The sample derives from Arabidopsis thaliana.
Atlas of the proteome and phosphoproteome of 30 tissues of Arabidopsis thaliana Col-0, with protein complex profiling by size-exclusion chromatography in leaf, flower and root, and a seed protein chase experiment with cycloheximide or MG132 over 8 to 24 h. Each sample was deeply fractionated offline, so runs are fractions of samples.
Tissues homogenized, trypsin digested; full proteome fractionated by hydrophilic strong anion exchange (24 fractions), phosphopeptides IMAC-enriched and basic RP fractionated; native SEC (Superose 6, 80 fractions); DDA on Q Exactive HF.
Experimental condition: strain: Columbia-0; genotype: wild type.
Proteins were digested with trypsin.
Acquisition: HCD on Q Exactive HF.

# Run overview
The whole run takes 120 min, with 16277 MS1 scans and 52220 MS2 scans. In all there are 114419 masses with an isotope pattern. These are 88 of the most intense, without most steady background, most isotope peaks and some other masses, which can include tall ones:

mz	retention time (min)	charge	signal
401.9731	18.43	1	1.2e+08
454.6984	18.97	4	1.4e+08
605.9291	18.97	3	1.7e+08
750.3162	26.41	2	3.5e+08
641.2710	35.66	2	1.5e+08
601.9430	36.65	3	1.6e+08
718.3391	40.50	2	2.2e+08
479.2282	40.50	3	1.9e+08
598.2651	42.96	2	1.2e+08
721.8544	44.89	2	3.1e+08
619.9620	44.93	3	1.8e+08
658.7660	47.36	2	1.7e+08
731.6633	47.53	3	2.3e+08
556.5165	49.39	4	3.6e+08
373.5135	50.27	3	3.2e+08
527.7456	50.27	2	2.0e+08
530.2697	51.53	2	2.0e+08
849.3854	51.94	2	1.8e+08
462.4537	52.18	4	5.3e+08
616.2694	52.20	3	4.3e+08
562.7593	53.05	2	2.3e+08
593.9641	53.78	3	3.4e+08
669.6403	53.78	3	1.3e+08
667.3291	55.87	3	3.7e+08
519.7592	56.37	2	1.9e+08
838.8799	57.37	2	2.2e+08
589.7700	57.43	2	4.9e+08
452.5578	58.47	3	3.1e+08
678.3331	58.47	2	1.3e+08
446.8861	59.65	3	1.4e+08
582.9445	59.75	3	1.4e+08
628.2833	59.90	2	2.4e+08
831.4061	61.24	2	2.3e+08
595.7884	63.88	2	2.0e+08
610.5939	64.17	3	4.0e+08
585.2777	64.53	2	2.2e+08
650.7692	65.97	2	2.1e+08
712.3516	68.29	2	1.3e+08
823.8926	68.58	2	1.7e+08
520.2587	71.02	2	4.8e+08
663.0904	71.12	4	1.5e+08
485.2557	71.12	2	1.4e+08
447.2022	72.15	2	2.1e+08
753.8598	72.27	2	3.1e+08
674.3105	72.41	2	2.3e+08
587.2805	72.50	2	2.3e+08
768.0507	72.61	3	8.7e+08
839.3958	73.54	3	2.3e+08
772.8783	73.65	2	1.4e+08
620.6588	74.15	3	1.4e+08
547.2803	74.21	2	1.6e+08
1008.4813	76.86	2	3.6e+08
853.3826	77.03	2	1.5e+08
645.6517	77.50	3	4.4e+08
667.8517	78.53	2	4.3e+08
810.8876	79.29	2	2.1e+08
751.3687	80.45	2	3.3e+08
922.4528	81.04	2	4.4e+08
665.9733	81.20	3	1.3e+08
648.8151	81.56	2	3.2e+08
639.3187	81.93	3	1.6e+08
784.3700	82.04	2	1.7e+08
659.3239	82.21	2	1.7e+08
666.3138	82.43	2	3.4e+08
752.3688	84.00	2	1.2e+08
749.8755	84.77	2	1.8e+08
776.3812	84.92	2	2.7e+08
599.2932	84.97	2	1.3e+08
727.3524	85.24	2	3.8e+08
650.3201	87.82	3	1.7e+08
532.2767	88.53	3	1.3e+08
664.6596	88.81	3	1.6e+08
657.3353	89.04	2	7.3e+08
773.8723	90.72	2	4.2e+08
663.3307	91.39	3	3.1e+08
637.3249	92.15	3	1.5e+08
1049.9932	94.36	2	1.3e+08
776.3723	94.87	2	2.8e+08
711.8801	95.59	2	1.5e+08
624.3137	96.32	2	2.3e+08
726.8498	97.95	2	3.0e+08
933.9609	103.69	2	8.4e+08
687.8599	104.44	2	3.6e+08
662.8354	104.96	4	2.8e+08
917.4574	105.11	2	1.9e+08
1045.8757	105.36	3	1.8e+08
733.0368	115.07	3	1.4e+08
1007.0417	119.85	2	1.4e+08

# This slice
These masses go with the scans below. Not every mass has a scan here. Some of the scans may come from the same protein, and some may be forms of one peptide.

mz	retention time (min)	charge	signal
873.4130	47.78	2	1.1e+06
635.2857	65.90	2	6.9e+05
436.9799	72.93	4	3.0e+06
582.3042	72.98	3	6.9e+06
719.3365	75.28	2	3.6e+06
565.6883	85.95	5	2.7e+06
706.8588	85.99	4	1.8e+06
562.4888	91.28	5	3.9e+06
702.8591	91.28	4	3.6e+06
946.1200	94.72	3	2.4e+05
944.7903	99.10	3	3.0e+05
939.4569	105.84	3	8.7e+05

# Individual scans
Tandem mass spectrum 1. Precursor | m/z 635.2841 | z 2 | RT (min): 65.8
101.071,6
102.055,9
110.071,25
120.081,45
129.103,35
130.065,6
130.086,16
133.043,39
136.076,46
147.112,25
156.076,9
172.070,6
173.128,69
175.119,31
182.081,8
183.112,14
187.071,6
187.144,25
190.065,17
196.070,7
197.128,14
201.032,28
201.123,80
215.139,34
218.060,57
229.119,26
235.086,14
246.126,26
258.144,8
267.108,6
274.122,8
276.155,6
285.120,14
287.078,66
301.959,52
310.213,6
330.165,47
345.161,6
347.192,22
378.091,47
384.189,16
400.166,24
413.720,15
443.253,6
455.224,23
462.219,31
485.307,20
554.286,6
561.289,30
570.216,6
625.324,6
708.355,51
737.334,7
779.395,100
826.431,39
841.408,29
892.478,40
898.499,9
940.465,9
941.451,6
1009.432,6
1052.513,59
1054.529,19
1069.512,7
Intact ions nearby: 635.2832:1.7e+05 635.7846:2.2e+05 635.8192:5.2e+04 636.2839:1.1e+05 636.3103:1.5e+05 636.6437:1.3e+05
Suggested sequence: GC[Carbamidomethyl]C[Carbamidomethyl]LAFVDAEK
Probability correct: 99%
Peak labels: 779.395 -> y7; 1052.513 -> y9; 218.060 -> b2; 708.355 -> y6; 378.091 -> b3; 330.165 -> y3-NH3; 120.081 -> imm F; 892.478 -> y8; 133.043 -> imm C(cam); 129.103 -> y1-H2O; 462.219 -> y4; 561.289 -> y5; 147.112 -> y1; 347.192 -> y3; 190.065 -> a2; 130.086 -> y1-NH3; 102.055 -> imm E; 258.144 -> y2-H2O; 345.161 -> internal C[Carbamidomethyl]LA; 276.155 -> y2

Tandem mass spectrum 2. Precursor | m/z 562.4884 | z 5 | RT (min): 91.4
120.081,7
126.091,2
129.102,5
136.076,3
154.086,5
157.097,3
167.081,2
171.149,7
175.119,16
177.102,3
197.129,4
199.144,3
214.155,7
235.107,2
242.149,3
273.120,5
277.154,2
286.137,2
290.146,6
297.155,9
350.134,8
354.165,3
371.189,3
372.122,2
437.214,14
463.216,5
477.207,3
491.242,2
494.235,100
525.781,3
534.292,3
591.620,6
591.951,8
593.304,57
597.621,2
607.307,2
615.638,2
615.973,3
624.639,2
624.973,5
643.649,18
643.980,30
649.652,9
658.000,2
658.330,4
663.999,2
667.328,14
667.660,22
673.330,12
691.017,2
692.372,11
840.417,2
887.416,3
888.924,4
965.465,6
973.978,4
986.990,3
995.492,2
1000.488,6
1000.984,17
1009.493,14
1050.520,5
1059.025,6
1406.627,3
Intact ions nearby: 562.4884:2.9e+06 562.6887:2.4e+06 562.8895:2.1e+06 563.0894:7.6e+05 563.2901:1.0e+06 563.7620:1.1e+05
Suggested sequence: QIELKPGFLMEHDHDVGAVVVGFDR
Probability correct: 99%
Peak labels: 494.235 -> y4; 593.304 -> y5; 1000.984 -> b18-NH3²⁺; 175.119 -> y1; 1009.493 -> b18²⁺; 437.214 -> y3; 673.330 -> b18³⁺; 692.372 -> y6; 297.155 -> y5²⁺; 649.652 -> b17³⁺; 171.149 -> internal VV-CO; 214.155 -> a2; 120.081 -> imm F; 1000.488 -> b18-H2O²⁺; 290.146 -> y2; 965.465 -> b17-NH3²⁺; 1059.025 -> b19²⁺; 129.102 -> internal VG-CO; 273.120 -> y2-NH3; 973.978 -> b17²⁺; 887.416 -> b15-NH3²⁺; 242.149 -> b2; 199.144 -> internal VV; 157.097 -> internal VG; 371.189 -> b3; 477.207 -> y4-NH3; 354.165 -> b3-NH3; 597.621 -> b15³⁺

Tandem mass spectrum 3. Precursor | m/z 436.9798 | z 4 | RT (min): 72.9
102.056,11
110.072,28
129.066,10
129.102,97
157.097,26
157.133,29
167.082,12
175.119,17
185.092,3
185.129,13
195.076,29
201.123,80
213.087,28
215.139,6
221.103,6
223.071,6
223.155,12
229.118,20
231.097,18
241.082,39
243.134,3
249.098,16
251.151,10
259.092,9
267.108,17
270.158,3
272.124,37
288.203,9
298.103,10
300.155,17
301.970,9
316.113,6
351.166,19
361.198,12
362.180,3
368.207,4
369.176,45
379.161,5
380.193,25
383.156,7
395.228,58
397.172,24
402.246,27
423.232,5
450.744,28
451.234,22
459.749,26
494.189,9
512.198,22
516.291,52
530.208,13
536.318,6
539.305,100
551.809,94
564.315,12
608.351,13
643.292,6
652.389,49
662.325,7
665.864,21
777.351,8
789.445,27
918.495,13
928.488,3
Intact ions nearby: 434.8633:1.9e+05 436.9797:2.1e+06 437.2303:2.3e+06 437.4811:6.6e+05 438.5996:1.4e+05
Suggested sequence: EEGVDIALEHIHNIR
Probability correct: 99%
Peak labels: 539.305 -> y4; 129.102 -> internal GV-CO; 551.809 -> y9²⁺; 201.123 -> internal DI-CO; 395.228 -> y6²⁺; 516.291 -> y8²⁺; 652.389 -> y5; 241.082 -> b2-H2O; 272.124 -> internal GVD; 157.133 -> internal IA-CO; 110.072 -> imm H; 450.744 -> y7-H2O²⁺; 402.246 -> y3; 789.445 -> y6; 459.749 -> y7²⁺; 157.097 -> internal GV; 380.193 -> internal LEH; 397.172 -> b4-H2O; 451.234 -> y7-NH3²⁺; 512.198 -> b5-H2O; 665.864 -> y11²⁺; 229.118 -> internal DI; 231.097 -> a2; 175.119 -> y1; 300.155 -> internal DIA; 267.108 -> internal EH; 249.098 -> internal EH-H2O; 918.495 -> y7; 530.208 -> b5; 185.129 -> internal IA; 608.351 -> y10²⁺; 223.155 -> internal HI-CO; 102.056 -> a1; 251.151 -> internal HI; 298.103 -> b3-H2O; 259.092 -> b2; 288.203 -> y2; 215.139 -> internal LE-CO; 643.292 -> b6; 316.113 -> b3; 368.207 -> y9³⁺; 270.158 -> y4²⁺; 243.134 -> internal LE; 362.180 -> internal LEH-H2O

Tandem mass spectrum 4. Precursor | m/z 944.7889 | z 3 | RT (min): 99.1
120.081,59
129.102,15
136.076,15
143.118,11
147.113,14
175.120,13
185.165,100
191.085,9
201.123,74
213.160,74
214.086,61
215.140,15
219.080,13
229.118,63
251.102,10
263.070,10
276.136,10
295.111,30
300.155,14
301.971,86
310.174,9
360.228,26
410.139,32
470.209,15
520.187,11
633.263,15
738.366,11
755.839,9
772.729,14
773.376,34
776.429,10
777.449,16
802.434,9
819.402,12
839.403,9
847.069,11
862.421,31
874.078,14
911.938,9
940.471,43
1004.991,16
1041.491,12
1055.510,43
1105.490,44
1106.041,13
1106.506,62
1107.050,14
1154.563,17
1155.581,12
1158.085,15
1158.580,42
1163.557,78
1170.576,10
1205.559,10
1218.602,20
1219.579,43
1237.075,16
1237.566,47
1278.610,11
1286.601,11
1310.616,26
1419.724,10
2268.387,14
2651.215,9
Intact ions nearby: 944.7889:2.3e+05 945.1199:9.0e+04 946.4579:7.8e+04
Suggested sequence: VIFM[Oxidation]DTTEGVSSVIRPYWSEATGDR
Probability correct: 90%
Peak labels: 185.165 -> a2; 1163.557 -> y21²⁺; 213.160 -> b2; 120.081 -> imm F; 1237.566 -> y22²⁺ iso1; 1219.579 -> b12-CH4SO; 940.471 -> y17²⁺; 1055.510 -> y19²⁺; 410.139 -> internal FM[Oxidation]D; 862.421 -> y15²⁺; 1310.616 -> y23²⁺; 360.228 -> b3; 1154.563 -> y21-H2O²⁺; 1004.991 -> y18²⁺; 1237.075 -> y22²⁺; 136.076 -> imm Y; 874.078 -> y23³⁺; 175.120 -> y1; 1106.041 -> y20²⁺; 1278.610 -> y23-CH4SO²⁺

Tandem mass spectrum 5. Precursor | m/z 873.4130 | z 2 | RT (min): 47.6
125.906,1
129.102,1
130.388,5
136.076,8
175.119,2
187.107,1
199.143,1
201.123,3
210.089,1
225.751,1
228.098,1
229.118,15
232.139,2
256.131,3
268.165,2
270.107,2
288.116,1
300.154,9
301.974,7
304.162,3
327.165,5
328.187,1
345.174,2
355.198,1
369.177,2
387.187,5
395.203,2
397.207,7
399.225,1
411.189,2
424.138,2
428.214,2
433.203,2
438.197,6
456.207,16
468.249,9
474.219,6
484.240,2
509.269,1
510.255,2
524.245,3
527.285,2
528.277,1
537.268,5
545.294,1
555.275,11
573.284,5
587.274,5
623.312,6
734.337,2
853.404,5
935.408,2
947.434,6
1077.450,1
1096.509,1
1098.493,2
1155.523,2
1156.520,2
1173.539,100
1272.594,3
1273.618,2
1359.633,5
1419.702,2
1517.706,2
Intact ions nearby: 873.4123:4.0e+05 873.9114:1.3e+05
Suggested sequence: VEASSVPEGENTIEER
Probability correct: 99%
Peak labels: 1173.539 -> y10; 456.207 -> b5-H2O; 229.118 -> b2; 555.275 -> b6-H2O; 300.154 -> b3; 474.219 -> b5; 947.434 -> y8; 1359.633 -> y12; 387.187 -> b4; 587.274 -> y10²⁺; 573.284 -> b6; 201.123 -> a2; 304.162 -> y2; 1272.594 -> y11; 270.107 -> internal EAS-H2O; 369.177 -> b4-H2O; 175.119 -> y1; 433.203 -> y3; 1156.520 -> y10-NH3; 1517.706 -> y14; 1155.523 -> y10-H2O; 345.174 -> internal ASSV; 528.277 -> y4-H2O; 545.294 -> a6; 288.116 -> internal EAS; 187.107 -> internal SV

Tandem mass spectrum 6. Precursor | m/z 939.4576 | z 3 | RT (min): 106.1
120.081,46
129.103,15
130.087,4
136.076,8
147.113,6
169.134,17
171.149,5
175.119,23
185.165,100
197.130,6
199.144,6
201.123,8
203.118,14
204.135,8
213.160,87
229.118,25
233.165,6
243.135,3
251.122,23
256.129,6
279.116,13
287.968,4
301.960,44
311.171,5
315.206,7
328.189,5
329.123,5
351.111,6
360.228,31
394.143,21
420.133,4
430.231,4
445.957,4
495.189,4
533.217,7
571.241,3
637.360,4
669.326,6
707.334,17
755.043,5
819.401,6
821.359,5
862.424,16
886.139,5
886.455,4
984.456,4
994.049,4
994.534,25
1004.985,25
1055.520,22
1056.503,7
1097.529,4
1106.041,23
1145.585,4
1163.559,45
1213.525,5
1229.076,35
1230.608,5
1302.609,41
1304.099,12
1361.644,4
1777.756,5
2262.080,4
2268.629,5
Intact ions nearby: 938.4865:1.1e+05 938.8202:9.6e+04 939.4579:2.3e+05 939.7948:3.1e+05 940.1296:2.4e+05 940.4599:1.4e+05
Against scan 4, the neutral mass is about 15.99 Da lighter. Shared peaks include scan 4's b2, b3, y1, y15²⁺, y18²⁺, y19²⁺, y20²⁺ and y21²⁺. Moved by the same mass, divided by the ion's charge: that scan's y22²⁺ to 1229.076, y23²⁺ to 1302.609.
Suggested sequence: VIFMDTTEGVSSVIRPYWSEATGDR
Probability correct: 90%
Peak labels: 185.165 -> a2; 213.160 -> b2; 120.081 -> imm F; 1163.559 -> y21²⁺; 1302.609 -> y23²⁺; 1229.076 -> y22²⁺; 360.228 -> b3; 1004.985 -> y18²⁺; 251.122 -> y5-H2O²⁺; 175.119 -> y1; 1106.041 -> y20²⁺; 1055.520 -> y19²⁺; 394.143 -> internal FMD; 862.424 -> y15²⁺; 279.116 -> internal FM; 136.076 -> imm Y; 495.189 -> internal FMDT; 1097.529 -> y20-NH3²⁺

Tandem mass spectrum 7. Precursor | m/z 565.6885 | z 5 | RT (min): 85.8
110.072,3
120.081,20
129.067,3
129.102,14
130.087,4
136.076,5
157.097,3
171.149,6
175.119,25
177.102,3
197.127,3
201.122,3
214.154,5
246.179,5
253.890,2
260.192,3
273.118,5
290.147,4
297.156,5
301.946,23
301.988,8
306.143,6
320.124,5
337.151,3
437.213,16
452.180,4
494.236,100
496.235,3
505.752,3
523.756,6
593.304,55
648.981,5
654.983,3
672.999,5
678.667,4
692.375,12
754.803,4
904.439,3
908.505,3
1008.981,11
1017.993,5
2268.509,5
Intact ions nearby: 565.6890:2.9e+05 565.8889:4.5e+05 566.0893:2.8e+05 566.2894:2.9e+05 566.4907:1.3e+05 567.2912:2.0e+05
Against scan 2, this peptide measures about 16.00 Da heavier. Recurring here: scan 2's y1, y2, y3, y4, y5, y5²⁺ and y6. Shifted by that mass, divided by the ion's charge: that scan's b17³⁺ to 654.983, b18³⁺ to 678.667.
Suggested sequence: QIELKPGFLM[Oxidation]EHDHDVGAVVVGFDR
Probability correct: 90%
Peak labels: 494.236 -> y4; 593.304 -> y5; 175.119 -> y1; 120.081 -> imm F; 437.213 -> y3; 129.102 -> internal VG-CO; 692.375 -> y6; 1008.981 -> b18-NH3²⁺; 297.156 -> y5²⁺; 320.124 -> internal GFD; 273.118 -> y2-NH3; 214.154 -> a2; 678.667 -> b18³⁺; 290.147 -> y2; 129.067 -> internal GA; 654.983 -> b17³⁺; 110.072 -> imm H; 157.097 -> internal VG

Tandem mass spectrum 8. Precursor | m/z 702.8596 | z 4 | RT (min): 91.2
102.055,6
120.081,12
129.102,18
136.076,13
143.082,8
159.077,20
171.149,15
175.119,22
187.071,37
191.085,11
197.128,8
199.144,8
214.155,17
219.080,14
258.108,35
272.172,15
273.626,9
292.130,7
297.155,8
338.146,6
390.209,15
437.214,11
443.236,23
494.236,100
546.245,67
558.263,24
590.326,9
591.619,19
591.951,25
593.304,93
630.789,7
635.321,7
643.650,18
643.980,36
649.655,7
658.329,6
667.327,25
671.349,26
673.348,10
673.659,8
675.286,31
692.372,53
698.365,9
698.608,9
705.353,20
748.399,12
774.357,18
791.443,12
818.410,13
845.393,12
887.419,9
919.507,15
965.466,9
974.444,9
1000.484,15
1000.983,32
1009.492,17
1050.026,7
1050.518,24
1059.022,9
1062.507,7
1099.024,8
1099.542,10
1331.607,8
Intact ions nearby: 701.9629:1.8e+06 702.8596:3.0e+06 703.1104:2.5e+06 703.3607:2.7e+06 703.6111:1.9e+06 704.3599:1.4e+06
Same neutral mass as scan 2, at another charge and at about the same time. Recurring here: scan 2's b18²⁺, b19²⁺, y1, y3, y4, y5, y5²⁺ and y6.
Suggested sequence: QIELKPGFLMEHDHDVGAVVVGFDR
Probability correct: 90%
Peak labels: 494.236 -> y4; 593.304 -> y5; 692.372 -> y6; 1000.983 -> b18-NH3²⁺; 1050.518 -> y19²⁺; 175.119 -> y1; 1009.492 -> b18²⁺; 214.155 -> a2; 919.507 -> y9; 171.149 -> internal VV-CO; 1000.484 -> b18-H2O²⁺; 120.081 -> imm F; 791.443 -> y7; 437.214 -> y3; 1099.542 -> b20-H2O²⁺; 698.365 -> precursor-H2O⁴⁺; 698.608 -> precursor-NH3⁴⁺; 1059.022 -> b19²⁺; 965.466 -> b17-NH3²⁺; 887.419 -> b15-NH3²⁺; 1099.024 -> y20²⁺; 199.144 -> internal VV; 297.155 -> y5²⁺; 635.321 -> b11-NH3²⁺; 649.655 -> b17³⁺; 1050.026 -> b19-H2O²⁺; 102.055 -> imm E
Likely interfering peptide: EHAPSIIFM[Oxidation]DEIDSIGSAR (3+, m/z 702.01): 338.146 -> b3; 390.209 -> y4; 590.326 -> y6; 705.353 -> y7; 748.399 -> b7; 1062.507 -> y10

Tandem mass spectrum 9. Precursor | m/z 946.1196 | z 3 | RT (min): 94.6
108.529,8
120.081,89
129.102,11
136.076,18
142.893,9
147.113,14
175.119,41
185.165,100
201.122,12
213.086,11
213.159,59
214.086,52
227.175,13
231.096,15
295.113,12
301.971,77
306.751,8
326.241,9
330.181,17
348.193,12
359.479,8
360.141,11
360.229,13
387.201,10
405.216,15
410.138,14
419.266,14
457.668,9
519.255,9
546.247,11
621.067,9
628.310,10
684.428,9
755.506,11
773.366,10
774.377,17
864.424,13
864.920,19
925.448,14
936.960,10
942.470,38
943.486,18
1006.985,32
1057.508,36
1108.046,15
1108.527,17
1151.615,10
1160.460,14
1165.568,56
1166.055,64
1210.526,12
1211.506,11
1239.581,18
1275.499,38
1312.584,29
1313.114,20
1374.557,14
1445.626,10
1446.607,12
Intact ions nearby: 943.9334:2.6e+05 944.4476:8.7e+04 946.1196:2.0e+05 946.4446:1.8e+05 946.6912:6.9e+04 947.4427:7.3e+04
Suggested sequence: VIFM[Oxidation]DTTEGVSSVIRPYW[Trp->Kynurenin]SEATGDR
Probability correct: 35%
Peak labels: 185.165 -> a2; 120.081 -> imm F; 213.159 -> b2; 1165.568 -> y21²⁺; 175.119 -> y1; 942.470 -> y17²⁺; 1057.508 -> y19²⁺; 1006.985 -> y18²⁺; 1312.584 -> y23²⁺; 864.920 -> y15²⁺ iso1; 136.076 -> imm Y; 231.096 -> internal TE; 1108.046 -> y20²⁺; 410.138 -> internal FM[Oxidation]D; 864.424 -> y15²⁺; 360.229 -> b3; 295.113 -> internal FM[Oxidation]; 213.086 -> internal TE-H2O; 519.255 -> y5

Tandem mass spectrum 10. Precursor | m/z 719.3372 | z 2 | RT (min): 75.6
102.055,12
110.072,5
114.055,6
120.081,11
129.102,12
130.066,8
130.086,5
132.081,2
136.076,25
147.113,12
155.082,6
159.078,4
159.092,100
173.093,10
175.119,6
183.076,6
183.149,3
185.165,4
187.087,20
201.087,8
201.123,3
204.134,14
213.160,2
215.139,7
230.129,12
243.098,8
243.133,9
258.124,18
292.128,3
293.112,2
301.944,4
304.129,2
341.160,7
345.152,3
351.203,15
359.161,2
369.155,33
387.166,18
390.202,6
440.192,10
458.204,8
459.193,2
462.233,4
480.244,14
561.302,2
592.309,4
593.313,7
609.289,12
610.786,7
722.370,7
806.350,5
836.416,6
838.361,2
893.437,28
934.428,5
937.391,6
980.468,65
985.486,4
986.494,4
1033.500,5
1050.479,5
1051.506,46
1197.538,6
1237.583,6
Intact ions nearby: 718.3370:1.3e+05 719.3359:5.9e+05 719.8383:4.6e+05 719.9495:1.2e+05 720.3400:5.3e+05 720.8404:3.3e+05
Suggested sequence: EAWASGNLEEFGK
Probability correct: 99%
Peak labels: 159.092 -> imm W; 980.468 -> y9; 1051.506 -> y10; 369.155 -> b3-H2O; 893.437 -> y8; 387.166 -> b3; 258.124 -> internal AW; 351.203 -> y3; 204.134 -> y2; 480.244 -> y4; 102.055 -> a1; 230.129 -> internal AW-CO; 147.113 -> y1; 609.289 -> y5; 129.102 -> y1-H2O; 120.081 -> imm F; 440.192 -> b4-H2O; 173.093 -> a2; 243.133 -> internal LE; 458.204 -> b4; 201.087 -> b2; 722.370 -> y6; 610.786 -> y11-NH3²⁺; 215.139 -> internal LE-CO; 183.076 -> b2-H2O; 1237.583 -> y11; 836.416 -> y7; 130.086 -> y1-NH3; 1033.500 -> y10-H2O; 462.233 -> y4-H2O; 159.078 -> internal AS

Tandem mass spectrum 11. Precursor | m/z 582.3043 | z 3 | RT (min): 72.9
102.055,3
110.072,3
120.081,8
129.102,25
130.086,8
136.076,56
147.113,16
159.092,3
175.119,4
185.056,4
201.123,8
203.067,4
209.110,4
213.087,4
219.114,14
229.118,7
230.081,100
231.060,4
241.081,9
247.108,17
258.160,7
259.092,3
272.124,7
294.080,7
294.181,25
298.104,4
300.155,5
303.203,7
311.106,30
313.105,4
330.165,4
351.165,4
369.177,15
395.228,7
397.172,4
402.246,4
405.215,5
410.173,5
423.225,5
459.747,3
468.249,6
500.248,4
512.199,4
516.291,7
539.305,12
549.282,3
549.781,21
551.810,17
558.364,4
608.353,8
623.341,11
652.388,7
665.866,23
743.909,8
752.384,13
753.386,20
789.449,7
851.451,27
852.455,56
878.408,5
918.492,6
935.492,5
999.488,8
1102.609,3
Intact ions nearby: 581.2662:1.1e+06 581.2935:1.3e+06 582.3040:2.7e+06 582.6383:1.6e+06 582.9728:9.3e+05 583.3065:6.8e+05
The same neutral mass as scan 3, in a different charge state and at about the same time. The peaks in common include scan 3's y6, y6²⁺, y7, y7²⁺, y8²⁺, y9²⁺, y10²⁺ and y11²⁺.
Suggested sequence: EEGVDIALEHIHNIR
Probability correct: 99%
Peak labels: 665.866 -> y11²⁺; 551.810 -> y9²⁺; 539.305 -> y4; 241.081 -> b2-H2O; 743.909 -> y13²⁺; 608.353 -> y10²⁺; 516.291 -> y8²⁺; 395.228 -> y6²⁺; 789.449 -> y6; 652.388 -> y5; 918.492 -> y7; 402.246 -> y3; 512.199 -> b5-H2O; 397.172 -> b4-H2O; 175.119 -> y1; 298.104 -> b3-H2O; 102.055 -> a1; 1102.609 -> y9; 110.072 -> imm H; 259.092 -> b2; 459.747 -> y7²⁺

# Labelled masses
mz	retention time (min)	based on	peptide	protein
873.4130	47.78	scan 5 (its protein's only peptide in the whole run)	VEASSVPEGENTIEER	POT9 (rests on one peptide)
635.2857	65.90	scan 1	GC[Carbamidomethyl]C[Carbamidomethyl]LAFVDAEK	GALAK
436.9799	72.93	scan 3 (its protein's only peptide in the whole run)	EEGVDIALEHIHNIR	Putative ripening-related protein-like (Q8L8N4) (rests on one peptide)
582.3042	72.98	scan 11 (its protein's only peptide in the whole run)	EEGVDIALEHIHNIR	Putative ripening-related protein-like (Q8L8N4) (rests on one peptide)
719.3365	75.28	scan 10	EAWASGNLEEFGK	GALAK
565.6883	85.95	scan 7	QIELKPGFLM[Oxidation]EHDHDVGAVVVGFDR	PGLP1B (or a close relative)
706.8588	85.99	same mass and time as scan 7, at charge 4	QIELKPGFLM[Oxidation]EHDHDVGAVVVGFDR	PGLP1B (or a close relative)
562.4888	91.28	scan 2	QIELKPGFLMEHDHDVGAVVVGFDR	PGLP1B (or a close relative)
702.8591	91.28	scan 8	QIELKPGFLMEHDHDVGAVVVGFDR	PGLP1B (or a close relative)
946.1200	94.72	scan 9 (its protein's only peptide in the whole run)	VIFM[Oxidation]DTTEGVSSVIRPYW[Trp->Kynurenin]SEATGDR (only a guess)	YBEY, if the peptide is right (rests on one peptide)
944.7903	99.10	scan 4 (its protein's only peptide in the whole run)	VIFM[Oxidation]DTTEGVSSVIRPYWSEATGDR	YBEY (rests on one peptide)
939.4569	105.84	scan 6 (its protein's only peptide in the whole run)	VIFMDTTEGVSSVIRPYWSEATGDR	YBEY (rests on one peptide)

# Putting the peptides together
- Scans 1 and 10: 2 peptides of Galacturonokinase (GALAK, Q8VYG2). These scans cover residues 315-327 and 372-382 of its 424 residues.